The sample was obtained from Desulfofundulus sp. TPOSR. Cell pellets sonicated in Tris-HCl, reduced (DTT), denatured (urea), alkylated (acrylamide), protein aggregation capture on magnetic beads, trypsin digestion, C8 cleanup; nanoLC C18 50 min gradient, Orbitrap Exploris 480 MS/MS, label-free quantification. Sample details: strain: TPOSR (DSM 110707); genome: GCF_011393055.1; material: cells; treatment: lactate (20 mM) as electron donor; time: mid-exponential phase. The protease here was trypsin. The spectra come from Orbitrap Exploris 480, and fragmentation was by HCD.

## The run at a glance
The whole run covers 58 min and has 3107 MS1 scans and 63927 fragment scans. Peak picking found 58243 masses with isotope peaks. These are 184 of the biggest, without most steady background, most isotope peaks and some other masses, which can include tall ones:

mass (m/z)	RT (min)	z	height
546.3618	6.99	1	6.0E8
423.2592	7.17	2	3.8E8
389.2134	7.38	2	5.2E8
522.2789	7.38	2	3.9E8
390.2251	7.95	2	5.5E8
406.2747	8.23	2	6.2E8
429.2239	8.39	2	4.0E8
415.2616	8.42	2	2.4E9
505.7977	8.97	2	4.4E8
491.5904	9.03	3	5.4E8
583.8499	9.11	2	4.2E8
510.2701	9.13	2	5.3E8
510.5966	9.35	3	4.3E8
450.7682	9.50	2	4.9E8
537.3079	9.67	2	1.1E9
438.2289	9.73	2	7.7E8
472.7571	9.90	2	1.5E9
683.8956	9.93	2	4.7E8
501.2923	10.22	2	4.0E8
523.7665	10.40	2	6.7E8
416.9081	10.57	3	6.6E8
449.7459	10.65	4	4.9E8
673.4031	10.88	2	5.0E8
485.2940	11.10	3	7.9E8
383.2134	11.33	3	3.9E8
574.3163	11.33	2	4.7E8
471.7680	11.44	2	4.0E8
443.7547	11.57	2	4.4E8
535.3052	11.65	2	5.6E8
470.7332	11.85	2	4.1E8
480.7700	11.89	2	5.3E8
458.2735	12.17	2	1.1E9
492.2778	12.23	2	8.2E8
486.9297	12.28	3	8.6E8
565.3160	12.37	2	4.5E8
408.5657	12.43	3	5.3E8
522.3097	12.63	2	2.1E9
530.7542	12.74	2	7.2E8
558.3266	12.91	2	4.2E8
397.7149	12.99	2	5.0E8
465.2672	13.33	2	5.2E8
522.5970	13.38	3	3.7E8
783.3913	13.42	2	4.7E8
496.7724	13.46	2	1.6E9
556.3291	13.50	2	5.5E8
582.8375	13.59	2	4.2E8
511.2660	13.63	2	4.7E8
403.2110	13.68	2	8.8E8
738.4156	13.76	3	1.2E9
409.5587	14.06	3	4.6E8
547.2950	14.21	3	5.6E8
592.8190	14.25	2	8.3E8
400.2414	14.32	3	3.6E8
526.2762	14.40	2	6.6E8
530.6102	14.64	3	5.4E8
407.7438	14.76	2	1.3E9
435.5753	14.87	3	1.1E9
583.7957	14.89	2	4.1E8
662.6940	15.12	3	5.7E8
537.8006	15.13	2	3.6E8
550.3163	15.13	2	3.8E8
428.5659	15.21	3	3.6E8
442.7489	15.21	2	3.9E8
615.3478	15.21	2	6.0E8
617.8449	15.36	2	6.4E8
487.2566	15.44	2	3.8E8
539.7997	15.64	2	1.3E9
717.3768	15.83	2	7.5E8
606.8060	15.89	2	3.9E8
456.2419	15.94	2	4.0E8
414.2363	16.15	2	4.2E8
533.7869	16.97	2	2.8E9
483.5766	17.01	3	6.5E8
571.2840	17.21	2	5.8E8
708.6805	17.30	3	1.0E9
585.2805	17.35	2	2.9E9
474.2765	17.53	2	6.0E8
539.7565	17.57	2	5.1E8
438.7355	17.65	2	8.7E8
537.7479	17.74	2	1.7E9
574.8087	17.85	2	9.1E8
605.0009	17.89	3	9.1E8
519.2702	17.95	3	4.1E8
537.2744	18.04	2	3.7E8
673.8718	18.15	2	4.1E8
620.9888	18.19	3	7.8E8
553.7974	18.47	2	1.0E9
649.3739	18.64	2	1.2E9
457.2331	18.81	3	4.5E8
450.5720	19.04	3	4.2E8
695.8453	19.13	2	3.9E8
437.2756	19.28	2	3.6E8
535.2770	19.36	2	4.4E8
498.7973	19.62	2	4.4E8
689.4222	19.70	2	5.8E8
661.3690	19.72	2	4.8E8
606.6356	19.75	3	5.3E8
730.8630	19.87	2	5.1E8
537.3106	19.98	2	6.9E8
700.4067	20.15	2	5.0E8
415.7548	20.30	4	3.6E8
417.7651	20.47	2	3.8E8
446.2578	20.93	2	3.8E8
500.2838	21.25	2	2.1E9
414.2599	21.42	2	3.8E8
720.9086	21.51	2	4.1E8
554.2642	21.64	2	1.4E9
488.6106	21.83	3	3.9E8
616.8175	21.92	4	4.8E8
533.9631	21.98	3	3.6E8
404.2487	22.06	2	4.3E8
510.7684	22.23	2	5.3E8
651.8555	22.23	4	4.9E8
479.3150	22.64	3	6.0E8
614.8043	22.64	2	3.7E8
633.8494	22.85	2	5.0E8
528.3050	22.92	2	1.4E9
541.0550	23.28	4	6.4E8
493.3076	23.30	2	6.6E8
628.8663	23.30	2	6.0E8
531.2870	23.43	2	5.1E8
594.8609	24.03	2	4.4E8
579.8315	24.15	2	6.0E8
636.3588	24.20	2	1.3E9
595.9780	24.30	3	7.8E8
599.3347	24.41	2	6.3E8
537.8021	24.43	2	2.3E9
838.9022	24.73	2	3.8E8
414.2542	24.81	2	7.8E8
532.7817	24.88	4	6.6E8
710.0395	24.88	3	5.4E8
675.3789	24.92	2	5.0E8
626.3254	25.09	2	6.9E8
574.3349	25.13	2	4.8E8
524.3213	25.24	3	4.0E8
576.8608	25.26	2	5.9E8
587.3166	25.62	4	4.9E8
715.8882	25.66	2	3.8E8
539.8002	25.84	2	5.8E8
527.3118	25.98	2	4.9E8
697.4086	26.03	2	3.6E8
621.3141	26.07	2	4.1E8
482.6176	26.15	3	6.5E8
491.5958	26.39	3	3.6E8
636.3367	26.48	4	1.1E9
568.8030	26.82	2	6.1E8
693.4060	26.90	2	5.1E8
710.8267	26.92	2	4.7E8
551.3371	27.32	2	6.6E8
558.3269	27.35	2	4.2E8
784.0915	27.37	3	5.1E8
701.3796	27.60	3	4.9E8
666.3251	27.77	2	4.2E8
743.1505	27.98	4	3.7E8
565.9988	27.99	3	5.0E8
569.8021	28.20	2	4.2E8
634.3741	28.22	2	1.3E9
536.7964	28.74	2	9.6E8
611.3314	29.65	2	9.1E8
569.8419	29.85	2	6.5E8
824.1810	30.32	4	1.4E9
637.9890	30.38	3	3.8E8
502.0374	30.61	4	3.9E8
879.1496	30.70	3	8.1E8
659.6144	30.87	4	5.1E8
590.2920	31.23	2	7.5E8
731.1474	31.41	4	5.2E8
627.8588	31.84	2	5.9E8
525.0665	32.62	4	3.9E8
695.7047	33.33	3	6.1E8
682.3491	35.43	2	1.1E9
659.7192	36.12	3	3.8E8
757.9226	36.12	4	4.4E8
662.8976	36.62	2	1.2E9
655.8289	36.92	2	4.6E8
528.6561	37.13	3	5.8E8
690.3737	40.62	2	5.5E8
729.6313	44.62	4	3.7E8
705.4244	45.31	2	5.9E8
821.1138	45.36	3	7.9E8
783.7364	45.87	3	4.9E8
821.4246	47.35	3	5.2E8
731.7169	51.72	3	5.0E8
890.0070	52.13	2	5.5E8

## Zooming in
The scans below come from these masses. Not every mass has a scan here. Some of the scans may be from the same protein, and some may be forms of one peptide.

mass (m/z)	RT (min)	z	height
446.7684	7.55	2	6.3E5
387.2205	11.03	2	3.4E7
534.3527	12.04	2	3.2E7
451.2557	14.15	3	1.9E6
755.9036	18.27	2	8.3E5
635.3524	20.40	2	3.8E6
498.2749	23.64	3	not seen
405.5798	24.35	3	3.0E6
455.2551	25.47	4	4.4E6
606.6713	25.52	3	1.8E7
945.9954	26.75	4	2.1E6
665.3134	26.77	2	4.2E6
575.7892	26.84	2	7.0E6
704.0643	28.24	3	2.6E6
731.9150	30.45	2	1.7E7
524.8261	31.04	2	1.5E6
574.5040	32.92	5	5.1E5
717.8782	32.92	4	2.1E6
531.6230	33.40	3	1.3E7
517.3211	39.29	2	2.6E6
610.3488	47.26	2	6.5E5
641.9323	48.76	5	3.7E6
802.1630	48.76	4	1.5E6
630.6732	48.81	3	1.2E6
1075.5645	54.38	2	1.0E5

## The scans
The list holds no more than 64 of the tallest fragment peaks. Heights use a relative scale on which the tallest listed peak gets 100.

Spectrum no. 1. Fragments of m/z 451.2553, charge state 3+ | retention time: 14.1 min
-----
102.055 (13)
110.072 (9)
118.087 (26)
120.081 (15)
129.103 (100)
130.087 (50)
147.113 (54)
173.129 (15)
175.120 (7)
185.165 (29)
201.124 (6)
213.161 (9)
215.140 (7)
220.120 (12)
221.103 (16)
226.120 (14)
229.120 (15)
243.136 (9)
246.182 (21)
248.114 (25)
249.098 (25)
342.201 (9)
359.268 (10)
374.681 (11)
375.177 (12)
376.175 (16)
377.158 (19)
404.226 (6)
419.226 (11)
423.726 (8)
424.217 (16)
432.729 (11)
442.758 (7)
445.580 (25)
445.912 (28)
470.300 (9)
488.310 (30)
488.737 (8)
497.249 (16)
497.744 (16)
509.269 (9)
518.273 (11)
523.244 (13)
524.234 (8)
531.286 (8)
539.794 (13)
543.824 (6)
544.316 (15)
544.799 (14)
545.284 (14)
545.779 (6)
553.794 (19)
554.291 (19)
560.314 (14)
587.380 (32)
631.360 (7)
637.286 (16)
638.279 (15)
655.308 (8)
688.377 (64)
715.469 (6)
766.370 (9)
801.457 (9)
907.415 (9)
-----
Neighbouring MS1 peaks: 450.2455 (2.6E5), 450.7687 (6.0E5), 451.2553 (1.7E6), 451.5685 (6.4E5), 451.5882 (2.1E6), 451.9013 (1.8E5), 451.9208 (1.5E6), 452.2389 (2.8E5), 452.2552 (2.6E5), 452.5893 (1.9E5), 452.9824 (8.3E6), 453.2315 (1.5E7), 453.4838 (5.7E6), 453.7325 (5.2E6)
Interpretation: no confident match

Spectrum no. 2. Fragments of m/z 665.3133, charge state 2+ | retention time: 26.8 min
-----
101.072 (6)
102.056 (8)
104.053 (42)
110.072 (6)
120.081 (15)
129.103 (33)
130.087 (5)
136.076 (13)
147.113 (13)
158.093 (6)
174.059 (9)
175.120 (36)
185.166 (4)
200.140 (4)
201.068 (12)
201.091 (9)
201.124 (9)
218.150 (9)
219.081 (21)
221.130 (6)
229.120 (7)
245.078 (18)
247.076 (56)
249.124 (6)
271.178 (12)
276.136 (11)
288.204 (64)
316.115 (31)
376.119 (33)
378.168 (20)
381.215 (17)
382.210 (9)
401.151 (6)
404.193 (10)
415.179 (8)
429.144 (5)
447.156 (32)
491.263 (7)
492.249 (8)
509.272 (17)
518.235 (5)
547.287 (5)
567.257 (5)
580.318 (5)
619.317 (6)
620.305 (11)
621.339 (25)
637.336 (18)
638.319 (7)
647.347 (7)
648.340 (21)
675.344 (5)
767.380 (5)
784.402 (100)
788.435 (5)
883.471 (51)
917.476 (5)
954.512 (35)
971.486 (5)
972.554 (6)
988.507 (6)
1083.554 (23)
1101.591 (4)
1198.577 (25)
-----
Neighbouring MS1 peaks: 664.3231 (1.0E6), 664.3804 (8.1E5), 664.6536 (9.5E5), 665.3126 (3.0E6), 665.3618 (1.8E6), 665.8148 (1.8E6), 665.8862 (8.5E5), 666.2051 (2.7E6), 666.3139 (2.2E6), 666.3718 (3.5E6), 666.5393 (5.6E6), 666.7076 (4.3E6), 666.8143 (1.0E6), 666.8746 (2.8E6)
Interpretation: MDEAVFQQYAK
Conf.: 99%
Protein: Polymerase beta nucleotidyltransferase domain-containing protein (SAMN02745219_00738, A0A1M6CSD9, Desulfofundulus thermosubterraneus)
Annotated peaks: 101.072 immonium Q | 102.056 immonium E | 104.053 immonium M | 120.081 immonium F | 129.103 y_1-H2O | 130.087 y_1-NH3 | 136.076 immonium Y | 147.113 y_1 | 200.140 y_2-H2O | 201.124 y_2-NH3 | 218.150 y_2 | 219.081 a_2 | 245.078 int(DE) | 247.076 b_2 | 276.136 int(FQ) | 316.115 int(DEA) | 376.119 b_3 | 381.215 y_3 | 404.193 int(FQQ) | 429.144 b_4-H2O | 447.156 b_4 | 491.263 y_4-H2O | 492.249 y_4-NH3 | 509.272 y_4 | 567.257 int(FQQY) | 620.305 y_5-NH3 | 637.336 y_5 | 767.380 y_6-NH3 | 784.402 y_6 | 883.471 y_7 | 954.512 y_8 | 1083.554 y_9 | 1198.577 y_10

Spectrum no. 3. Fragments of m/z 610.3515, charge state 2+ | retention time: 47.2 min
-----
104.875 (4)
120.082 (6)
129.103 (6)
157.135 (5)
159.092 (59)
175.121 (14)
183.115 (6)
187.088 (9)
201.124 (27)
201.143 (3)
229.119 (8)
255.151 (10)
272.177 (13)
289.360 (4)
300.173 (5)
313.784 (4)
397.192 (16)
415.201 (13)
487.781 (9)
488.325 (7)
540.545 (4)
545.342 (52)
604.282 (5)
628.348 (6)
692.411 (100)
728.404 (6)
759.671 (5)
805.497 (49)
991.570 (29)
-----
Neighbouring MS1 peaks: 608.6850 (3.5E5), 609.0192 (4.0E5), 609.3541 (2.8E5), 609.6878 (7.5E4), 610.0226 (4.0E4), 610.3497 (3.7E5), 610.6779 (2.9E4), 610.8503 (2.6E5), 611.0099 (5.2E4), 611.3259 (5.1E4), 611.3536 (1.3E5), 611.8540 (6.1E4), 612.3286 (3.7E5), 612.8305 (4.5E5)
Interpretation: EVWLFGSLIR
Conf.: 90%
Protein: Polymerase beta nucleotidyltransferase domain-containing protein (SAMN02745219_00738, A0A1M6CSD9, Desulfofundulus thermosubterraneus)
Annotated peaks: 120.082 immonium F | 159.092 immonium W | 175.121 y_1 | 201.124 a_2 | 229.119 b_2 | 272.177 int(WL-CO) | 300.173 int(WL) | 397.192 b_3-H2O | 415.201 b_3 | 487.781 y_8-NH3++ | 488.325 y_4 | 545.342 y_5 | 692.411 y_6 | 805.497 y_7 | 991.570 y_8

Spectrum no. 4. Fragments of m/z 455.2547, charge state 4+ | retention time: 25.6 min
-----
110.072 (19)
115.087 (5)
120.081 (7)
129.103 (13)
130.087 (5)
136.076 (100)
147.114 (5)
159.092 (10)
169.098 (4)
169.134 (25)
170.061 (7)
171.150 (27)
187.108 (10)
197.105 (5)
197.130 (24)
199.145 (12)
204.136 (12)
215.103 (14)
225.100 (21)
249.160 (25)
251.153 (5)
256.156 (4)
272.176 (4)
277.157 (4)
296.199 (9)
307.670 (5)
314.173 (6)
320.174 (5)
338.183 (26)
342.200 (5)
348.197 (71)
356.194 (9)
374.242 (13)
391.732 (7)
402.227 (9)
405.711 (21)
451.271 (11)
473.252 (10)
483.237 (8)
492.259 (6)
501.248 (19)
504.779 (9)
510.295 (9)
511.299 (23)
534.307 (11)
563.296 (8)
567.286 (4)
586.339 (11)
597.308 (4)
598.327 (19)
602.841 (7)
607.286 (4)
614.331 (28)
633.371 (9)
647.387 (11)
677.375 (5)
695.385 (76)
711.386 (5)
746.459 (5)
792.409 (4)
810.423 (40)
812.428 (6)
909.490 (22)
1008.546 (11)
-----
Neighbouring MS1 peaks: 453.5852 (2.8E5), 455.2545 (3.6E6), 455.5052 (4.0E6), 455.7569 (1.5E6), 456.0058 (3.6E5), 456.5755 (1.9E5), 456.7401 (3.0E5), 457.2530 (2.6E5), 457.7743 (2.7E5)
Interpretation: YLSHLPVVVDPSHGIGK
Conf.: 99%
Protein: 3-deoxy-D-arabinoheptulosonate-7-phosphate synthase (SAMN02745219_02016, A0A1M6HH23, Desulfofundulus thermosubterraneus)
Annotated peaks: 110.072 immonium H | 129.103 y_1-H2O | 130.087 y_1-NH3 | 136.076 immonium Y | 147.114 y_1 | 169.134 int(PV-CO) | 171.150 int(VV-CO) | 187.108 y_2-NH3 | 197.105 int(SH-CO) | 197.130 int(PV) | 199.145 int(VV) | 204.136 y_2 | 215.103 int(VD) | 225.100 int(SH) | 249.160 a_2 | 251.153 int(HL) | 256.156 y_5++ | 277.157 b_2 | 296.199 int(PVV) | 307.670 b_5++ | 314.173 int(VVD) | 320.174 int(LSH-H2O) | 338.183 int(LSH) | 348.197 y_7++ | 356.194 b_6++ | 374.242 y_4 | 402.227 y_12+++ | 405.711 y_8++ | 451.271 int(LSHL) | 473.252 a_4 | 483.237 b_4-H2O | 492.259 int(PSHGI) | 501.248 b_4 | 504.779 y_10++ | 510.295 int(PVVVD) | 511.299 y_5 | 586.339 a_5 | 598.327 y_6 | 602.841 y_12++ | 614.331 b_5 | 677.375 y_7-H2O | 695.385 y_7 | 711.386 b_6 | 792.409 y_8-H2O | 810.423 y_8 | 909.490 y_9 | 1008.546 y_10

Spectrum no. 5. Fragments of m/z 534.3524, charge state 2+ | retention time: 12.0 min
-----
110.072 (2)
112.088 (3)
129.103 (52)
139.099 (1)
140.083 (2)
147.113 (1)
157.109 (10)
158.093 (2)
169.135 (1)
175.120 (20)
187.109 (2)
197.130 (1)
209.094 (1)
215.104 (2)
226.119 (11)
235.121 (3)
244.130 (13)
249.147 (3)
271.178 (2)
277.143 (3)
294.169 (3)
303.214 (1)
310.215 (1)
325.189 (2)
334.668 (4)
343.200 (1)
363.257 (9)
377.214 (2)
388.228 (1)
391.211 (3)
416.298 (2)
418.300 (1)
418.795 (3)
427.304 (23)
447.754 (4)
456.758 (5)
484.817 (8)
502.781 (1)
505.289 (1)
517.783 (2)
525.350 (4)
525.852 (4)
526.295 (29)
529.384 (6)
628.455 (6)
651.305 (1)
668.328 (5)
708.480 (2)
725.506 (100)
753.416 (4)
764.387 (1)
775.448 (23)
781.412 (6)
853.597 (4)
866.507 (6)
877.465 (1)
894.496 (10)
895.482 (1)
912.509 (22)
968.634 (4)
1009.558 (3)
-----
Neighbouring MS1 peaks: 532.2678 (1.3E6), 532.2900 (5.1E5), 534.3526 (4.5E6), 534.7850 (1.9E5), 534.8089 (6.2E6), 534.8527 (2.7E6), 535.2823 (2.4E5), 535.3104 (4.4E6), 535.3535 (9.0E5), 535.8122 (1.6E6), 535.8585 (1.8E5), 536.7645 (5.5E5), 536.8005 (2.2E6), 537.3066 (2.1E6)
Interpretation: VDKPVLLKR
Conf.: 99%
Protein: 3-deoxy-D-arabinoheptulosonate-7-phosphate synthase (SAMN02745219_02016, A0A1M6HH23, Desulfofundulus thermosubterraneus)
Annotated peaks: 112.088 immonium R-NH3 | 157.109 y_1-H2O | 158.093 y_1-NH3 | 169.135 int(PV-CO) | 175.120 y_1 | 187.109 a_2 | 197.130 int(PV) | 215.104 b_2 | 244.130 int(DK) | 303.214 y_2 | 310.215 int(PVL) | 325.189 b_3-H2O | 343.200 b_3 | 363.257 y_6++ | 416.298 y_3 | 418.795 y_7-NH3++ | 427.304 y_7++ | 484.817 y_8++ | 525.350 parent-H2O++ | 525.852 parent-H2O++ iso1 | 529.384 y_4 | 628.455 y_5 | 708.480 y_6-NH3 | 725.506 y_6 | 853.597 y_7 | 968.634 y_8

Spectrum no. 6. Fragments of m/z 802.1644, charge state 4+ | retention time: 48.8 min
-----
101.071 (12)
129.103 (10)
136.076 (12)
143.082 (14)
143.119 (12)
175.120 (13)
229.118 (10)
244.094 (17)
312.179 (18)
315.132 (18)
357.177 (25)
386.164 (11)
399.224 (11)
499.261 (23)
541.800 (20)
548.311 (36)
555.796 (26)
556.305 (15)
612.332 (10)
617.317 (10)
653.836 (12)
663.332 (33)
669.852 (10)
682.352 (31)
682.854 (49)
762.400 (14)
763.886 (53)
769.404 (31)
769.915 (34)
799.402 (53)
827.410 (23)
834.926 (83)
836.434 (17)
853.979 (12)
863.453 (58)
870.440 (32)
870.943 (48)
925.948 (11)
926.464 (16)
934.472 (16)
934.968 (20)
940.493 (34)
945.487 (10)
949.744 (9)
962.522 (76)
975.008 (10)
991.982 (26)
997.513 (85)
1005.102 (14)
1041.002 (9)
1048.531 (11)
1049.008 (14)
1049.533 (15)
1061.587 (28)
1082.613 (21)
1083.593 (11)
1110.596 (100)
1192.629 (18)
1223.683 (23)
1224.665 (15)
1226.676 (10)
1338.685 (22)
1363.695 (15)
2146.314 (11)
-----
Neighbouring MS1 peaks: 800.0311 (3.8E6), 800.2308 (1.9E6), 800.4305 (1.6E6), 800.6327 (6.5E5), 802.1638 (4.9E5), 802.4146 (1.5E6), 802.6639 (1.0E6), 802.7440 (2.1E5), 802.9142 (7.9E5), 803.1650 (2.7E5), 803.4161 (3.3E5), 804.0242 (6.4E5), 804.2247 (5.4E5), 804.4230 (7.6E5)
Interpretation: AADGGLRDALGILDQAAAYGNMVVTVDHVHR
Conf.: 99%
Protein: DNA-directed DNA polymerase (SAMN02745219_02095, A0A1M6HTT2, Desulfofundulus thermosubterraneus)
Annotated peaks: 101.071 immonium Q | 136.076 immonium Y | 143.082 b_2 | 175.120 y_1 | 229.118 int(LD) | 244.094 int(DQ) | 312.179 y_2 | 315.132 b_4 | 357.177 int(LDQ) | 399.224 int(GILD) | 499.261 b_11++ | 548.311 y_4 | 555.796 b_12++ | 612.332 b_13++ | 653.836 y_11++ | 663.332 y_5 | 669.852 b_14++ | 682.352 y_12++ | 682.854 y_12++ iso1 | 762.400 y_6 | 763.886 y_13++ | 769.404 b_16++ | 799.402 y_14++ | 827.410 b_9 | 834.926 y_15++ | 863.453 y_7 | 870.440 y_16++ | 870.943 y_16++ iso1 | 925.948 y_17-NH3++ | 934.472 y_17++ | 934.968 y_17++ iso1 | 940.493 b_10 | 945.487 y_26+++ | 962.522 y_8 | 991.982 y_18++ | 997.513 b_11 | 1048.531 y_19++ | 1061.587 y_9 | 1110.596 b_12 | 1192.629 y_10 | 1223.683 b_13 | 1338.685 b_14 | 1363.695 y_12

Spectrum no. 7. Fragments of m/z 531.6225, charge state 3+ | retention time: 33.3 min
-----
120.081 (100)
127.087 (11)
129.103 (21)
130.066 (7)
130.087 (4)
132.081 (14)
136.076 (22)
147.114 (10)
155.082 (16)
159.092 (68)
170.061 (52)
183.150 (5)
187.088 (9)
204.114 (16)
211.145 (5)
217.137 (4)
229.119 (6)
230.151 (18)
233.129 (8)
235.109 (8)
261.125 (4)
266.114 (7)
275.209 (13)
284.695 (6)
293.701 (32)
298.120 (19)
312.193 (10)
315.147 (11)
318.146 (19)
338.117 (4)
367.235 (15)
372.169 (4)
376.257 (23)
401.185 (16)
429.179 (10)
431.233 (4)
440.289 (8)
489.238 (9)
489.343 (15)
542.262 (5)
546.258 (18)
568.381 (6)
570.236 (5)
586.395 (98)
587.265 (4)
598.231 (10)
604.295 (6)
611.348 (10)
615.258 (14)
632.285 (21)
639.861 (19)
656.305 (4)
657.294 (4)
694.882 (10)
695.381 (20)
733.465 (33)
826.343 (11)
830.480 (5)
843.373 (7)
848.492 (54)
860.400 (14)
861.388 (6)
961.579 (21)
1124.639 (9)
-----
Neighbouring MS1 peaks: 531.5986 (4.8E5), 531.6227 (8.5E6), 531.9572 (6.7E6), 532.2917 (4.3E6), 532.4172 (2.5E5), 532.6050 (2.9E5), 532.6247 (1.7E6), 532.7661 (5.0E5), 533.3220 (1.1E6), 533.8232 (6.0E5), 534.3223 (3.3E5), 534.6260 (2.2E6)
Interpretation: WQGPYLDFPLTKK
Conf.: 99%
Protein: N-terminal methylation site-containing protein (SAMN02745219_01728, A0A1M6GGG8, Desulfofundulus thermosubterraneus)
Annotated peaks: 120.081 immonium F | 127.087 int(GP-CO) | 129.103 y_1-H2O | 130.087 y_1-NH3 | 136.076 immonium Y | 147.114 y_1 | 155.082 int(GP) | 159.092 immonium W | 183.150 int(PL-CO) | 211.145 int(PL) | 229.119 int(LD) | 230.151 int(TK) | 233.129 int(PY-CO) | 261.125 int(PY) | 275.209 y_2 | 284.695 y_5-H2O++ | 293.701 y_5++ | 298.120 b_2-NH3 | 312.193 int(PLT) | 315.147 b_2 | 318.146 int(GPY) | 367.235 y_6++ | 372.169 b_3 | 376.257 y_3 | 431.233 int(GPYL) | 440.289 int(PLTK) | 489.238 int(PYLD) | 489.343 y_4 | 568.381 y_5-H2O | 586.395 y_5 | 604.295 a_5 | 611.348 y_10++ | 615.258 b_5-NH3 | 632.285 b_5 | 639.861 y_11++ | 694.882 y_12-H2O++ | 695.381 y_12-NH3++ | 733.465 y_6 | 830.480 y_7-H2O | 843.373 b_7-NH3 | 848.492 y_7 | 860.400 b_7 | 961.579 y_8 | 1124.639 y_9

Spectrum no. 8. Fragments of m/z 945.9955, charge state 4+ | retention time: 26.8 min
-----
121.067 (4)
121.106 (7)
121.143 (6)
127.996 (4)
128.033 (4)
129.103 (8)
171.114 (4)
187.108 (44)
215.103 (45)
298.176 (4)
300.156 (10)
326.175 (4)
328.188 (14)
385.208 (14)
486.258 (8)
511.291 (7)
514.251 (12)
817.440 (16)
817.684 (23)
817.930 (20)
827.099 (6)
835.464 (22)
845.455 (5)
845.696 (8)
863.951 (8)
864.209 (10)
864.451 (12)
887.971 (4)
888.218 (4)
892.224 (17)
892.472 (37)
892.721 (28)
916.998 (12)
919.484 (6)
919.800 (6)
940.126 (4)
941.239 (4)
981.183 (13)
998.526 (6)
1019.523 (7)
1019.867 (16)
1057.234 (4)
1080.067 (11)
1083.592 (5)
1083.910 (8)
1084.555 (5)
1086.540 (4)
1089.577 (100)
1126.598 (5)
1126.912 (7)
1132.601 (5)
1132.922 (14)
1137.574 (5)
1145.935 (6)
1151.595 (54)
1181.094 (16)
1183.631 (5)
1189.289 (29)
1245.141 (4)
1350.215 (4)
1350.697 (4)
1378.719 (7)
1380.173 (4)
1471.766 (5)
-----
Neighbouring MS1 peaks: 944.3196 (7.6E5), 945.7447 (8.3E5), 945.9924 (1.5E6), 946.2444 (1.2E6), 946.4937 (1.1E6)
Interpretation: none found

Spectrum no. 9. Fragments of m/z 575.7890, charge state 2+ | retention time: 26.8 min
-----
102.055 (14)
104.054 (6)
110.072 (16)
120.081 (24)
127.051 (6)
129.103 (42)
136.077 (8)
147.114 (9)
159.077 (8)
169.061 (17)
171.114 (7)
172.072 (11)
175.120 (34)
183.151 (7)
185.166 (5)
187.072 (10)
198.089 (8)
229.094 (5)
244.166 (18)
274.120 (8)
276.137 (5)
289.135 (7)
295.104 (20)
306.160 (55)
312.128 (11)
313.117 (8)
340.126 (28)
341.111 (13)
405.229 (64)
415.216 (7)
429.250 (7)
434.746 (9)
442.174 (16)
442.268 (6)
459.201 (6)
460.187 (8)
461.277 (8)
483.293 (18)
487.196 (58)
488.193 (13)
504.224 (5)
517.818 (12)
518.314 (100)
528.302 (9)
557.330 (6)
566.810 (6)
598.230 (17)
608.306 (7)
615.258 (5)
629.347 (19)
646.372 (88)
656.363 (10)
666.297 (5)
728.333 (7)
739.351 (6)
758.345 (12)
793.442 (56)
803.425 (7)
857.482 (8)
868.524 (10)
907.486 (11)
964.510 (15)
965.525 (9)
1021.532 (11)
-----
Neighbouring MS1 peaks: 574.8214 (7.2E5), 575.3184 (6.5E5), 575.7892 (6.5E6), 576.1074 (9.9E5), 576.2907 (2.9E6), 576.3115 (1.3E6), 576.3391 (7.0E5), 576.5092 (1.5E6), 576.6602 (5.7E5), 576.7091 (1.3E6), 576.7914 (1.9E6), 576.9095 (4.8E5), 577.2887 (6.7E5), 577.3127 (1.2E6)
Interpretation: EGGNFQLVMR
Conf.: 99%
Protein: UPF0251 protein SAMN02745219_01049 (SAMN02745219_01049, A0A1M6DY21, Desulfofundulus thermosubterraneus)
Annotated peaks: 102.055 a_1 | 104.054 immonium M | 120.081 immonium F | 159.077 a_2 | 169.061 b_2-H2O | 172.072 int(GN) | 175.120 y_1 | 187.072 b_2 | 229.094 int(GGN) | 276.137 int(FQ) | 289.135 y_2-NH3 | 306.160 y_2 | 340.126 b_4-H2O | 341.111 b_4-NH3 | 405.229 y_3 | 487.196 b_5-H2O | 518.314 y_4 | 615.258 b_6-H2O | 629.347 y_5-NH3 | 646.372 y_5 | 728.333 b_7-H2O | 793.442 y_6 | 907.486 y_7 | 964.510 y_8 | 1021.532 y_9

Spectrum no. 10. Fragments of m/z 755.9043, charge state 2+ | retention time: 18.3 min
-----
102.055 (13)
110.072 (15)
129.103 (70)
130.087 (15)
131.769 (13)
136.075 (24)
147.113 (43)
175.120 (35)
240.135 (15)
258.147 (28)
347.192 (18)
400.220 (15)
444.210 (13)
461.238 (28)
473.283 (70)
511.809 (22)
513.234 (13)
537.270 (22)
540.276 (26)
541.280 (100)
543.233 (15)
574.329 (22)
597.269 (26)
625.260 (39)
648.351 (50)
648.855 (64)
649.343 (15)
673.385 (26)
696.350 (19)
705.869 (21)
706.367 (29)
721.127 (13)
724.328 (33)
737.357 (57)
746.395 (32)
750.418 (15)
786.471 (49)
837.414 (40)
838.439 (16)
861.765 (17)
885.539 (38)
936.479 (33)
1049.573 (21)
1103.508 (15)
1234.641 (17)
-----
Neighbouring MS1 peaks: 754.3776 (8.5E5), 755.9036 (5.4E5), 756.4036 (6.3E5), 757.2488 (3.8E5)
Interpretation: unidentified

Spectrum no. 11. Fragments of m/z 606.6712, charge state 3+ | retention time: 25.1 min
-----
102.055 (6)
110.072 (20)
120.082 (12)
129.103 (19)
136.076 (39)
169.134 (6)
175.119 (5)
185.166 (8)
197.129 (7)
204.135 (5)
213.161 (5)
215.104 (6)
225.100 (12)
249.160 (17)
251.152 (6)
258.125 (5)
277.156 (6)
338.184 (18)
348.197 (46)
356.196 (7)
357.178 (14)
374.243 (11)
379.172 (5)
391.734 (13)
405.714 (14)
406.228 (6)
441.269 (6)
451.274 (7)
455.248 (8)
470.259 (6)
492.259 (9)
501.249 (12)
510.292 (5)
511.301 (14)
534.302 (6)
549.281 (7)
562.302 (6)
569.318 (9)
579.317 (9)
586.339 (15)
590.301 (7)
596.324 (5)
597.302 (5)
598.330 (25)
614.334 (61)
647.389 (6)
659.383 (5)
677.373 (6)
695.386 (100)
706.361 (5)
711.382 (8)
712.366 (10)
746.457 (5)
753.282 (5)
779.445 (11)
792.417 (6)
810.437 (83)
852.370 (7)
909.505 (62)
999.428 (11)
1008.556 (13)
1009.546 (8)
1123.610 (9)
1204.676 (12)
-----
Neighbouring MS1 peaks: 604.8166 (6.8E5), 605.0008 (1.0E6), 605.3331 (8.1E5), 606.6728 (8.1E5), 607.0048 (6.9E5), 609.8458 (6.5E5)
Same neutral mass as scan 4, in a different charge state and at about the same time. The peaks in common include that scan's y_2, y_4, y_5, y_6, y_7, y_7++, y_8++ and y_10.
Interpretation: YLSHLPVVVDPSHGIGK
Conf.: 99%
Protein: 3-deoxy-D-arabinoheptulosonate-7-phosphate synthase (SAMN02745219_02016, A0A1M6HH23, Desulfofundulus thermosubterraneus)
Annotated peaks: 110.072 immonium H | 129.103 y_1-H2O | 136.076 immonium Y | 169.134 int(PV-CO) | 197.129 int(PV) | 204.135 y_2 | 215.104 int(VD) | 225.100 int(SH) | 249.160 a_2 | 251.152 int(HL) | 277.156 b_2 | 338.184 int(LSH) | 348.197 y_7++ | 356.196 b_6++ | 374.243 y_4 | 379.172 int(PSHG) | 405.714 y_8++ | 455.248 y_9++ | 492.259 int(PSHGI) | 501.249 b_4 | 510.292 int(PVVVD) | 511.301 y_5 | 549.281 int(PSHGIG) | 562.302 b_10++ | 586.339 a_5 | 596.324 b_5-H2O | 598.330 y_6 | 614.334 b_5 | 659.383 y_13++ | 677.373 y_7-H2O | 695.386 y_7 | 711.382 b_6 | 810.437 b_7 | 909.505 b_8 | 1008.556 y_10 | 1123.610 b_10 | 1204.676 y_12

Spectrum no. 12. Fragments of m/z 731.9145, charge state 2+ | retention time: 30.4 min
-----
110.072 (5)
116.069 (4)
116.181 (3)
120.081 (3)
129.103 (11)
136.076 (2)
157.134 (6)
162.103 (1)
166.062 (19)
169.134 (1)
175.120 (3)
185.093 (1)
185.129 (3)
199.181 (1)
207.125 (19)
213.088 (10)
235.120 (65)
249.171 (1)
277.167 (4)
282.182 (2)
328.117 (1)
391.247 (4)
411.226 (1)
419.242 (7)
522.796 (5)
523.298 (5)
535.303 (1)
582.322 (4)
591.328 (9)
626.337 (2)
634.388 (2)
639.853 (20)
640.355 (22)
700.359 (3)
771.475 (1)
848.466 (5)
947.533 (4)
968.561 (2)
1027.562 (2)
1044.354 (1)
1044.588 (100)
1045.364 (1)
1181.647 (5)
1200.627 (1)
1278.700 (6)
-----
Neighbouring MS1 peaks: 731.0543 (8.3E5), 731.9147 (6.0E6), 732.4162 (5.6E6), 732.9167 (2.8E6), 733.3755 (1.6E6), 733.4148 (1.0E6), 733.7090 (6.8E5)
Interpretation: AIPHPVDVVNVFR
Conf.: 99%
Protein: CoA-binding domain-containing protein (SAMN02745219_02814, A0A1M6K841, Desulfofundulus thermosubterraneus)
Annotated peaks: 110.072 immonium H | 120.081 immonium F | 157.134 a_2 | 175.120 y_1 | 185.129 b_2 | 207.125 int(PH-CO) | 235.120 int(PH) | 282.182 b_3 | 391.247 a_4 | 411.226 int(PVDV) | 419.242 b_4 | 522.796 y_9++ | 523.298 y_9++ iso1 | 535.303 y_4 | 582.322 y_10-H2O++ | 591.328 y_10++ | 639.853 y_11++ | 640.355 y_11++ iso1 | 848.466 y_7 | 947.533 y_8 | 1027.562 y_9-NH3 | 1044.588 y_9 | 1181.647 y_10 | 1278.700 y_11

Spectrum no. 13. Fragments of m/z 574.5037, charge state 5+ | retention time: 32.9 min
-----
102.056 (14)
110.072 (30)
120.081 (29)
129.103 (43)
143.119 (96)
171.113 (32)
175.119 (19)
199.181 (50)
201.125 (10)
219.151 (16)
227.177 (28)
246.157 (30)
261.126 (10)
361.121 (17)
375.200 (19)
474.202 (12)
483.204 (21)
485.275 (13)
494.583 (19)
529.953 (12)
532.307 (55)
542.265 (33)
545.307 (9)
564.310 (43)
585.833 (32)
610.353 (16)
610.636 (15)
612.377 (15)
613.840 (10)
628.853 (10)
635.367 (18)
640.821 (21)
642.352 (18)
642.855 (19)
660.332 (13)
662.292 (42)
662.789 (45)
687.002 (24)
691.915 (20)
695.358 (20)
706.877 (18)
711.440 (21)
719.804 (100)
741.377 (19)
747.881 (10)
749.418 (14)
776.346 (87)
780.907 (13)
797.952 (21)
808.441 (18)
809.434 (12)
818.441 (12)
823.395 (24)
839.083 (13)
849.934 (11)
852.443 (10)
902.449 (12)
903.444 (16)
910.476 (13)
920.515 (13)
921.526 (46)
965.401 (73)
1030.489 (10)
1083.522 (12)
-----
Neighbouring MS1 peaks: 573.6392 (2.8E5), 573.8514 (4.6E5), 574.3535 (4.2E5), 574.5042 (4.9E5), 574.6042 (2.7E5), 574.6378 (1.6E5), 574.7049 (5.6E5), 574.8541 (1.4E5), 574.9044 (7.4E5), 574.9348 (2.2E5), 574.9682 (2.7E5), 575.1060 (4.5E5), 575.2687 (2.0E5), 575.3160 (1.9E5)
Interpretation: no peptide assigned

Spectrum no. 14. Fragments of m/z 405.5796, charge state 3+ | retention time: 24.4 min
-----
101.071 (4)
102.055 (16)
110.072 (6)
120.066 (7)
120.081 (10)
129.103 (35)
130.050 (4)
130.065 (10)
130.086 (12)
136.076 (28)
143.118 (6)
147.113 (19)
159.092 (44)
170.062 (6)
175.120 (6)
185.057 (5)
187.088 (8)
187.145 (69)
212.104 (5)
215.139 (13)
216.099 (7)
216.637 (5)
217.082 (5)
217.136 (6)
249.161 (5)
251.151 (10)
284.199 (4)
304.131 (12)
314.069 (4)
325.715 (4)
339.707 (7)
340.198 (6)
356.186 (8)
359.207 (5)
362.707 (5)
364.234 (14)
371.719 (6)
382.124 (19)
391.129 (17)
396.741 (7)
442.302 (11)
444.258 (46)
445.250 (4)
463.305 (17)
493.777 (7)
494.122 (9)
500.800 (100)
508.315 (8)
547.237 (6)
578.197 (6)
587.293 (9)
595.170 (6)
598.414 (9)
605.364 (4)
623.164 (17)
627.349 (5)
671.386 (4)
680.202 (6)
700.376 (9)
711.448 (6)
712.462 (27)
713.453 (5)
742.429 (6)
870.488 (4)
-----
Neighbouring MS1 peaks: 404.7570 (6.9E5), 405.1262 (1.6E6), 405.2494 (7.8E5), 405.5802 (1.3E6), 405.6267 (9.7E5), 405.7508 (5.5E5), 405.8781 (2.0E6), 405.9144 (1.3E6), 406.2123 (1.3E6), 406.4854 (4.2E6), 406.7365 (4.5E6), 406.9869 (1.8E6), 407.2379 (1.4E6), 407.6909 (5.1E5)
Interpretation: TIIGIIGDRTR
Conf.: 99%
Protein: 3-deoxy-D-arabinoheptulosonate-7-phosphate synthase (SAMN02745219_02016, A0A1M6HH23, Desulfofundulus thermosubterraneus)
Annotated peaks: 175.120 y_1 | 187.145 a_2 | 215.139 b_2 | 216.637 y_3++ | 284.199 int(IIG) | 359.207 y_6++ | 444.258 y_8++ | 500.800 y_9++ | 587.293 y_5-NH3 | 700.376 y_6-NH3 | 870.488 y_8-NH3

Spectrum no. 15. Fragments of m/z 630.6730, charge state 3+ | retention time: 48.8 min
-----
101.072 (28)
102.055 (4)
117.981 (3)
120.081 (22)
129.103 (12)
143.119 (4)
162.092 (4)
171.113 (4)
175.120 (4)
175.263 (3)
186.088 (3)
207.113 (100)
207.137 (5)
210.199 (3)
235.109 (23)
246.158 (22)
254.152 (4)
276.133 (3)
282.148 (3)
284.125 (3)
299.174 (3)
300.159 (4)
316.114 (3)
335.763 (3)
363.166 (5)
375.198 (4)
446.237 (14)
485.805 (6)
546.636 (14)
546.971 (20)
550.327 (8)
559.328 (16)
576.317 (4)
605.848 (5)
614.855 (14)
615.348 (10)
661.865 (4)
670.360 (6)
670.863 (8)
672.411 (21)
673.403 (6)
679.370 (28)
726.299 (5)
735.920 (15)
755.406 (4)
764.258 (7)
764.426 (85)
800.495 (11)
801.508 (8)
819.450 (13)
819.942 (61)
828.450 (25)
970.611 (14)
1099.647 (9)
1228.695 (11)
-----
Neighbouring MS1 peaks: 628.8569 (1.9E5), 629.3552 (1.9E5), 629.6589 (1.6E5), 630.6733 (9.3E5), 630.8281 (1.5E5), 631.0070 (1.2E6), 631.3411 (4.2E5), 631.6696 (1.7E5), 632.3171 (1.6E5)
Interpretation: SFQGLEEEGLKLLAEAR
Conf.: 99%
Protein: 3-deoxy-D-arabinoheptulosonate-7-phosphate synthase (SAMN02745219_02016, A0A1M6HH23, Desulfofundulus thermosubterraneus)
Annotated peaks: 101.072 immonium Q | 102.055 immonium E | 120.081 immonium F | 143.119 int(GL-CO) | 171.113 int(GL) | 175.120 y_1 | 186.088 int(QG) | 207.113 a_2 | 235.109 b_2 | 246.158 y_2 | 276.133 int(FQ) | 282.148 int(GLE-H2O) | 299.174 int(QGL) | 300.159 int(GLE) | 316.114 int(EEG) | 363.166 b_3 | 375.198 y_3 | 446.237 y_4 | 485.805 y_9++ | 550.327 y_10++ | 559.328 y_5 | 605.848 y_11-H2O++ | 614.855 y_11++ | 670.360 y_12-H2O++ | 670.863 y_12-NH3++ | 672.411 y_6 | 679.370 y_12++ | 735.920 y_13++ | 755.406 y_14-H2O++ | 764.426 y_14++ | 800.495 y_7 | 819.450 y_15-H2O++ | 819.942 y_15-NH3++ | 828.450 y_15++ | 970.611 y_9 | 1099.647 y_10 | 1228.695 y_11

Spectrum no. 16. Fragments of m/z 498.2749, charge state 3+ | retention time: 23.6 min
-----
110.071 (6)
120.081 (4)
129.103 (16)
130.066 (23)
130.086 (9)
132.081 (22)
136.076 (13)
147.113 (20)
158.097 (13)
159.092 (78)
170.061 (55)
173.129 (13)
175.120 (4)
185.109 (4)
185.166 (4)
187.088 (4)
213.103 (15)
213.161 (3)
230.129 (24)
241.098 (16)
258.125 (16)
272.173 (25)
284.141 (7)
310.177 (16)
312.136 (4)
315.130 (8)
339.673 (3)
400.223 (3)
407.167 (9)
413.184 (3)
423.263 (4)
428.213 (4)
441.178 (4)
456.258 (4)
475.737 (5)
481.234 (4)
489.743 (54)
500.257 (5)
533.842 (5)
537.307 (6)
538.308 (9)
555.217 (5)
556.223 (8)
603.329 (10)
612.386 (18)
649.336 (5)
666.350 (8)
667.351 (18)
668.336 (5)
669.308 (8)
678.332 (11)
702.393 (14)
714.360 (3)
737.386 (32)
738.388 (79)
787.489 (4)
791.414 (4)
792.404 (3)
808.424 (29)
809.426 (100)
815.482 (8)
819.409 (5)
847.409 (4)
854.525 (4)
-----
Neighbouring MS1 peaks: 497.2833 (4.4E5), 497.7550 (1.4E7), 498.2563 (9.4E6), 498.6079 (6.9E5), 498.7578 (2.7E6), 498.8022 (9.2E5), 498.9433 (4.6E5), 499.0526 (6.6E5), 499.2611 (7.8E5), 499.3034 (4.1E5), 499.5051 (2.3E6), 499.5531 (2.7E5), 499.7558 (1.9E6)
Interpretation: RLADFVLPGHDPR
Conf.: 90%
Protein: MBL fold metallo-hydrolase (GFC01_00360, A0A6N7ILA2, Desulfofundulus thermobenzoicus)
Annotated peaks: 110.071 immonium H | 120.081 immonium F | 175.120 y_1 | 272.173 y_2 | 339.673 y_6++ | 456.258 b_4 | 603.329 b_5 | 678.332 y_6 | 702.393 b_6 | 787.489 a_7 | 791.414 y_7 | 815.482 b_7
Likely also present: WAAENLYK (2+), giving 147.113 y_1 | 258.125 b_2 | 310.177 y_2 | 423.263 y_3 | 537.307 y_4 | 666.350 y_5 | 737.386 y_6 | 808.424 y_7

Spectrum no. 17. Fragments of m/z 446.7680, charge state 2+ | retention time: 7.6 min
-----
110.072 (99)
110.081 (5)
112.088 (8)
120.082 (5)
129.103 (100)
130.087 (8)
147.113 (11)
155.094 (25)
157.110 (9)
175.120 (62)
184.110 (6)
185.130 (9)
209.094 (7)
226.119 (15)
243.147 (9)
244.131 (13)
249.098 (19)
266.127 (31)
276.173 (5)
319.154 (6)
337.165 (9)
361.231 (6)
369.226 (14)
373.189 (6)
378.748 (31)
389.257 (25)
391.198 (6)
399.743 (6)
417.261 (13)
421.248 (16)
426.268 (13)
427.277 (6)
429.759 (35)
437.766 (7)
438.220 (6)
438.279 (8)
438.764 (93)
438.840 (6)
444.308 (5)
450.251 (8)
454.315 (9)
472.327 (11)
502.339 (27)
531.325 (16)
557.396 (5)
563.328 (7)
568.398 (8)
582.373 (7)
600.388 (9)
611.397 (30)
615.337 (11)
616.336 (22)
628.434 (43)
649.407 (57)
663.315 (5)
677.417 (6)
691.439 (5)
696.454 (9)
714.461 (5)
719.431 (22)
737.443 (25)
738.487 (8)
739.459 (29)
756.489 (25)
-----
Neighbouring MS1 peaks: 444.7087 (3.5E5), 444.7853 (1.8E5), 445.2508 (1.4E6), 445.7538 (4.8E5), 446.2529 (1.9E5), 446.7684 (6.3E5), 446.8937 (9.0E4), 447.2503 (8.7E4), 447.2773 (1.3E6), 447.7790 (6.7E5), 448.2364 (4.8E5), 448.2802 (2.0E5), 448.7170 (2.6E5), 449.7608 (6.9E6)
Interpretation: unassigned

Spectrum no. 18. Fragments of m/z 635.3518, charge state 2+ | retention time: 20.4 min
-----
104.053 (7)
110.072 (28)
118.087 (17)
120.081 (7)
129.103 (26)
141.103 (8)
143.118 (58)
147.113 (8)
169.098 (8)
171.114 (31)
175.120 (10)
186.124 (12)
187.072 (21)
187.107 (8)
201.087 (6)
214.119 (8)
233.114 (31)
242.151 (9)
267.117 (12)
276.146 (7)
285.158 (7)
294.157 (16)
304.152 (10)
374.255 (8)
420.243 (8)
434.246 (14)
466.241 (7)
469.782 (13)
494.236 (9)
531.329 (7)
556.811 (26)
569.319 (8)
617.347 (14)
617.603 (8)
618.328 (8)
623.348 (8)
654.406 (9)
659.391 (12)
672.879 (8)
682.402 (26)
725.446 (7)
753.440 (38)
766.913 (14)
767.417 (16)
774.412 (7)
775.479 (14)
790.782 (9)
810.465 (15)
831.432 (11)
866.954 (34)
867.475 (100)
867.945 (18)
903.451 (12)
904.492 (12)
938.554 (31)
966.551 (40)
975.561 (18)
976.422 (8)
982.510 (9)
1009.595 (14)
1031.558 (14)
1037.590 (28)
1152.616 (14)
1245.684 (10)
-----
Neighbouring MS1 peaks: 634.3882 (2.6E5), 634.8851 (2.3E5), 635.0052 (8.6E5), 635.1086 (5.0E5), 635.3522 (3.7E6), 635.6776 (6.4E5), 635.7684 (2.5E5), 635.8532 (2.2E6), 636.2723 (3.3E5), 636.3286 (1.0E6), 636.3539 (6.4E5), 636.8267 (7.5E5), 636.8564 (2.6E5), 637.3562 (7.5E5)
Interpretation: AVNRQLAGGVADV
Conf.: 99%
Protein: 3-deoxy-D-arabinoheptulosonate-7-phosphate synthase (SAMN02745219_02016, A0A1M6HH23, Desulfofundulus thermosubterraneus)
Annotated peaks: 118.087 y_1 | 143.118 a_2 | 171.114 b_2 | 186.124 int(VN-CO) | 187.072 int(AD) | 214.119 int(VN) | 233.114 y_2 | 242.151 int(QL) | 285.158 b_3 | 304.152 y_3 | 434.246 b_9++ | 569.319 b_5 | 654.406 a_6 | 682.402 b_6 | 725.446 a_7 | 753.440 b_7 | 810.465 b_8 | 867.475 b_9 | 938.554 a_10 | 966.551 b_10 | 1009.595 a_11 | 1037.590 b_11 | 1152.616 b_12

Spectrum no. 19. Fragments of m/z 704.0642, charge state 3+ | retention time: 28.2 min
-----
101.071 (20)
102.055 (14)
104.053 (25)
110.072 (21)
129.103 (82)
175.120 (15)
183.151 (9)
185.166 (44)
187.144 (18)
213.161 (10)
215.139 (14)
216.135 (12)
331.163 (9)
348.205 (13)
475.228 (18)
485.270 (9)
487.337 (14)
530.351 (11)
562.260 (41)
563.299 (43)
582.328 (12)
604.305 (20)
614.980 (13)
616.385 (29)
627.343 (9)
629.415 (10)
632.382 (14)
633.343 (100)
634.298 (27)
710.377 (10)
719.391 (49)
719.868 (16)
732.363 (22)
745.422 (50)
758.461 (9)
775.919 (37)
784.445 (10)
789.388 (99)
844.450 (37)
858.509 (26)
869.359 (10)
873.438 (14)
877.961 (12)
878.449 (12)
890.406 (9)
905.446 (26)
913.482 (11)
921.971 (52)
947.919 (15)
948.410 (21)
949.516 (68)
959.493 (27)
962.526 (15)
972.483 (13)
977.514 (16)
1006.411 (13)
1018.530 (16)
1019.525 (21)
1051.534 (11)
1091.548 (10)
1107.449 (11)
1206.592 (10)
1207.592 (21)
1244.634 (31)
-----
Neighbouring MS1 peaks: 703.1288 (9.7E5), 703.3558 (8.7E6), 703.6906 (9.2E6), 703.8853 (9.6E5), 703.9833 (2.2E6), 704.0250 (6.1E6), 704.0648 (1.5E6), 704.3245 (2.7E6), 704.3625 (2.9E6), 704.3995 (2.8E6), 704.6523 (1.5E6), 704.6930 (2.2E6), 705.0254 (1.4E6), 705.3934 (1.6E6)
Interpretation: VIPLHLGSMTVDKSGLTSVR
Conf.: 90%
Protein: MBL fold metallo-hydrolase (GFC01_00360, A0A6N7ILA2, Desulfofundulus thermobenzoicus)
Annotated peaks: 104.053 immonium M | 110.072 immonium H | 175.120 y_1 | 185.166 a_2 | 213.161 b_2 | 331.163 int(DKS) | 348.205 int(PLH) | 632.382 y_6 | 633.343 y_18+++ | 710.377 y_14-H2O++ | 775.919 y_15++ | 844.450 y_16++ | 949.516 y_18++ | 962.526 y_9

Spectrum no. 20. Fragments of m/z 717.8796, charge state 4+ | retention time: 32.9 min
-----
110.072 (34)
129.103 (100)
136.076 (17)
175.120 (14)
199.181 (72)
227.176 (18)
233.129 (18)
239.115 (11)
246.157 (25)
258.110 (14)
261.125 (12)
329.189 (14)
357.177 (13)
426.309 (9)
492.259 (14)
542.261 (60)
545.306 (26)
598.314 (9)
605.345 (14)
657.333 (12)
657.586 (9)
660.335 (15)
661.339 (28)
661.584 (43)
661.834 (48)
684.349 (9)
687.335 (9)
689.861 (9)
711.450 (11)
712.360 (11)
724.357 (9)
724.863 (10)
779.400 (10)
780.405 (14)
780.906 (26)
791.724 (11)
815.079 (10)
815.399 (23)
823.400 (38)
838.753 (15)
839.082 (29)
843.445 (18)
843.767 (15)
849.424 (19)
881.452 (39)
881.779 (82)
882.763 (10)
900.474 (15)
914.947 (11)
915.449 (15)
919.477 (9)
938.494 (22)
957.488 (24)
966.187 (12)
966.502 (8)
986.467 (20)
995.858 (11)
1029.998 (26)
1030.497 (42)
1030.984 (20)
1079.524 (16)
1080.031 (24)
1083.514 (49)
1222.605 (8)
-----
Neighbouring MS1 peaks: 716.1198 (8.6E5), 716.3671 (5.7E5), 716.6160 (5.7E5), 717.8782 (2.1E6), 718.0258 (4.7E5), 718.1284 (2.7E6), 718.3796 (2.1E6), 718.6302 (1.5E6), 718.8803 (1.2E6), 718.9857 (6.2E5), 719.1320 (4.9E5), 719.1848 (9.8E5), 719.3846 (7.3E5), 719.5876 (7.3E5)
Interpretation: IIKAADVVTEMHLINHPYYDGVE(me)AR
Conf.: 85%
Protein: Cob(I)alamin adenosyltransferase (SAMN02745219_00706, A0A1M6CJS3, Desulfofundulus thermosubterraneus)
Annotated peaks: 110.072 immonium H | 136.076 immonium Y | 175.120 y_1 | 199.181 a_2 | 227.176 b_2 | 233.129 int(PY-CO) | 246.157 y_2 | 258.110 int(AAD) | 261.125 int(PY) | 357.177 int(AADV) | 426.309 b_4 | 542.261 y_9++ | 545.306 y_5 | 660.335 y_6 | 661.339 y_23++++ | 661.584 y_23++++ iso1 | 661.834 y_23++++ iso2 | 711.450 b_7 | 724.357 y_12++ | 724.863 y_12++ iso1 | 780.906 y_13++ | 823.400 y_7 | 838.753 y_22+++ | 839.082 y_22+++ iso1 | 849.424 y_14++ | 881.452 y_23+++ | 881.779 y_23+++ iso1 | 914.947 y_15++ | 915.449 y_15++ iso1 | 986.467 y_8 | 1029.998 y_17++ | 1030.497 y_17++ iso1 | 1079.524 y_18++ | 1080.031 y_18++ iso1 | 1083.514 y_9

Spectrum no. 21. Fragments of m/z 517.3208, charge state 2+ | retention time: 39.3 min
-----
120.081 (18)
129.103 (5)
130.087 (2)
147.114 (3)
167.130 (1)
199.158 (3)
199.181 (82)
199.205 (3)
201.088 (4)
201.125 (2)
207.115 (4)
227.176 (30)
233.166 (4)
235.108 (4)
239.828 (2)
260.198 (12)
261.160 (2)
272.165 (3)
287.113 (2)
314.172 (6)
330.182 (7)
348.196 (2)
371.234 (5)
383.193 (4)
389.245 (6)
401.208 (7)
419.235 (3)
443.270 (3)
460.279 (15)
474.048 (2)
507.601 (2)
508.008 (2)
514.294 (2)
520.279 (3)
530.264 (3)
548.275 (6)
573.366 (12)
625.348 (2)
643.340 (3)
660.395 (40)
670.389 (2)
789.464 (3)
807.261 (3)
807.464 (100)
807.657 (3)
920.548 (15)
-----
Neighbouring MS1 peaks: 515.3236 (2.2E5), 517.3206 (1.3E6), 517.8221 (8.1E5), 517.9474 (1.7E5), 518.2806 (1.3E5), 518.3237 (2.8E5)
Interpretation: LLFSIAELK
Conf.: 99%
Protein: siroheme decarboxylase (SAMN02745219_03073, A0A1M6L7M8, Desulfofundulus thermosubterraneus)
Annotated peaks: 120.081 immonium F | 129.103 y_1-H2O | 130.087 y_1-NH3 | 147.114 y_1 | 199.181 a_2 | 201.088 int(AE) | 201.125 int(SI) | 207.115 int(FS-CO) | 227.176 b_2 | 233.166 int(LF-CO) | 235.108 int(FS) | 260.198 y_2 | 261.160 int(LF) | 314.172 int(IAE) | 330.182 int(LFS-H2O) | 348.196 int(LFS) | 371.234 y_3-H2O | 389.245 y_3 | 401.208 int(SIAE) | 443.270 b_4-H2O | 460.279 y_4 | 573.366 y_5 | 660.395 y_6 | 807.464 y_7 | 920.548 y_8

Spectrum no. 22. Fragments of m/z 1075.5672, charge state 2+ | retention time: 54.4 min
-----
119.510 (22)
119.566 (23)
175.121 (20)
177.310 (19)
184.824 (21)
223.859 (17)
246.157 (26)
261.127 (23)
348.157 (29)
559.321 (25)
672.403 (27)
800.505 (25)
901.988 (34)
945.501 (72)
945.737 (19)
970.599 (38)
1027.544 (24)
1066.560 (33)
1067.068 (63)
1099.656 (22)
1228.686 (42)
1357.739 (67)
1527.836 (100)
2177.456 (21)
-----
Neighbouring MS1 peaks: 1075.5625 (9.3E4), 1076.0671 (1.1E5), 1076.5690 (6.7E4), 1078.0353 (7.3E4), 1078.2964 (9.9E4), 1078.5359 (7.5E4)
Against scan 15, this peptide measures about 260.12 Da heavier. Shared peaks include scan 15's y_1, y_2, y_5, y_6, y_7, y_9, y_10 and y_11.
Interpretation: PYSFQGLEEEGLKLLAEAR
Conf.: 99%
Protein: 3-deoxy-D-arabinoheptulosonate-7-phosphate synthase (SAMN02745219_02016, A0A1M6HH23, Desulfofundulus thermosubterraneus)
Annotated peaks: 175.121 y_1 | 246.157 y_2 | 261.127 b_2 | 348.157 b_3 | 559.321 y_5 | 672.403 y_6 | 800.505 y_7 | 901.988 y_16++ | 945.501 y_17++ | 970.599 y_9 | 1066.560 parent-H2O++ | 1067.068 parent-NH3++ | 1099.656 y_10 | 1228.686 y_11 | 1357.739 y_12 | 1527.836 y_14

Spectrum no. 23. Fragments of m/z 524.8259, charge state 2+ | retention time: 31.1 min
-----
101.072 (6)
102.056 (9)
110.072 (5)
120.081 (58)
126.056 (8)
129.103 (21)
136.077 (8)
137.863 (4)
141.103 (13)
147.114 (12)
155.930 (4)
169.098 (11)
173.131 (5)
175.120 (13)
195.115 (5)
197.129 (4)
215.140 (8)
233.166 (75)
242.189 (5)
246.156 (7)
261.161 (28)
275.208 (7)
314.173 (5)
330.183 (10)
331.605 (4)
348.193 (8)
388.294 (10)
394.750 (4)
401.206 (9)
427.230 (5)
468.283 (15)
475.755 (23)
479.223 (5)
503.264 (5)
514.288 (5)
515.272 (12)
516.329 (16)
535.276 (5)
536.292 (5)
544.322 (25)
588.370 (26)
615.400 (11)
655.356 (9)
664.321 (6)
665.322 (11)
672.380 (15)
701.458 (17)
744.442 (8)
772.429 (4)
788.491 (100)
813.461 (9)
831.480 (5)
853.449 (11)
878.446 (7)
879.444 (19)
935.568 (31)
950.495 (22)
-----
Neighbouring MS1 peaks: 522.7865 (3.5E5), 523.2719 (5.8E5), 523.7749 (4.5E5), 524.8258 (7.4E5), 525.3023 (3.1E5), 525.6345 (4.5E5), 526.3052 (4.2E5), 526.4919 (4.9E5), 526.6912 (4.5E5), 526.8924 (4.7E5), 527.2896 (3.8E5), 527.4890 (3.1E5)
Interpretation: LFSIAELKK
Conf.: 99%
Protein: siroheme decarboxylase (SAMN02745219_03073, A0A1M6L7M8, Desulfofundulus thermosubterraneus)
Annotated peaks: 102.056 immonium E | 120.081 immonium F | 129.103 y_1-H2O | 147.114 y_1 | 233.166 a_2 | 242.189 int(LK) | 261.161 b_2 | 275.208 y_2 | 314.173 int(IAE) | 330.183 b_3-H2O | 348.193 b_3 | 388.294 y_3 | 394.750 y_7++ | 401.206 int(SIAE) | 468.283 y_8++ | 588.370 y_5 | 701.458 y_6 | 788.491 y_7 | 935.568 y_8

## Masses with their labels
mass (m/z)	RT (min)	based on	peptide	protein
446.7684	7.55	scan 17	unlabelled	-
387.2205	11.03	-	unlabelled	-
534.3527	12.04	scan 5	VDKPVLLKR	3-deoxy-D-arabinoheptulosonate-7-phosphate synthase (A0A1M6HH23)
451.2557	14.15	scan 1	unlabelled	-
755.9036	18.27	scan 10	unlabelled	-
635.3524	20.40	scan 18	AVNRQLAGGVADV	3-deoxy-D-arabinoheptulosonate-7-phosphate synthase (A0A1M6HH23)
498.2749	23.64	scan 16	RLADFVLPGHDPR	MBL fold metallo-hydrolase (A0A6N7ILA2)
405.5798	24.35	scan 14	TIIGIIGDRTR	3-deoxy-D-arabinoheptulosonate-7-phosphate synthase (A0A1M6HH23)
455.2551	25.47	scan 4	YLSHLPVVVDPSHGIGK	3-deoxy-D-arabinoheptulosonate-7-phosphate synthase (A0A1M6HH23)
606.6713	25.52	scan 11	YLSHLPVVVDPSHGIGK	3-deoxy-D-arabinoheptulosonate-7-phosphate synthase (A0A1M6HH23)
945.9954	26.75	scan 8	unlabelled	-
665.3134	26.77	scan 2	MDEAVFQQYAK	Polymerase beta nucleotidyltransferase domain-containing protein (A0A1M6CSD9)
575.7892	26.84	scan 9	EGGNFQLVMR	UPF0251 protein SAMN02745219_01049 (A0A1M6DY21)
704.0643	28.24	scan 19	VIPLHLGSMTVDKSGLTSVR	MBL fold metallo-hydrolase (A0A6N7ILA2)
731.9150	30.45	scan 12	AIPHPVDVVNVFR	CoA-binding domain-containing protein (A0A1M6K841)
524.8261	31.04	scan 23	LFSIAELKK	siroheme decarboxylase (A0A1M6L7M8)
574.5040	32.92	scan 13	unlabelled	-
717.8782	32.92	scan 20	IIKAADVVTEMHLINHPYYDGVE(me)AR	Cob(I)alamin adenosyltransferase (A0A1M6CJS3)
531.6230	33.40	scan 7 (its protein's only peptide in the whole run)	WQGPYLDFPLTKK	N-terminal methylation site-containing protein (A0A1M6GGG8) (rests on one peptide)
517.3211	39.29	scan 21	LLFSIAELK	siroheme decarboxylase (A0A1M6L7M8)
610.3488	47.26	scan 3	EVWLFGSLIR	Polymerase beta nucleotidyltransferase domain-containing protein (A0A1M6CSD9)
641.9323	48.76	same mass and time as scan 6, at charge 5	AADGGLRDALGILDQAAAYGNMVVTVDHVHR	DNA-directed DNA polymerase (A0A1M6HTT2)
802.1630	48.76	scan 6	AADGGLRDALGILDQAAAYGNMVVTVDHVHR	DNA-directed DNA polymerase (A0A1M6HTT2)
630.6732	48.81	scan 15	SFQGLEEEGLKLLAEAR	3-deoxy-D-arabinoheptulosonate-7-phosphate synthase (A0A1M6HH23)
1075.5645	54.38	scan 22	PYSFQGLEEEGLKLLAEAR	3-deoxy-D-arabinoheptulosonate-7-phosphate synthase (A0A1M6HH23)

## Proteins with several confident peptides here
- Scans 2 and 3: 2 peptides of Polymerase beta nucleotidyltransferase domain-containing protein (SAMN02745219_00738, A0A1M6CSD9, Desulfofundulus thermosubterraneus). These scans cover residues 7-17 and 56-65 of its 147 residues.
- Scans 4, 5, 11, 14, 15, 18 and 22: 6 peptides of 3-deoxy-D-arabinoheptulosonate-7-phosphate synthase (SAMN02745219_02016, A0A1M6HH23, Desulfofundulus thermosubterraneus). These scans cover residues 37-47, 136-154, 200-208, 260-276 and 332-344 of its 344 residues.
- Scans 16 and 19: 2 peptides of MBL fold metallo-hydrolase (GFC01_00360, A0A6N7ILA2, Desulfofundulus thermobenzoicus). These scans cover residues 3-22 and 222-234 of its 243 residues.
- Scans 21 and 23: 2 peptides of siroheme decarboxylase (SAMN02745219_03073, A0A1M6L7M8, Desulfofundulus thermosubterraneus). These scans cover residues 140-149 of its 158 residues.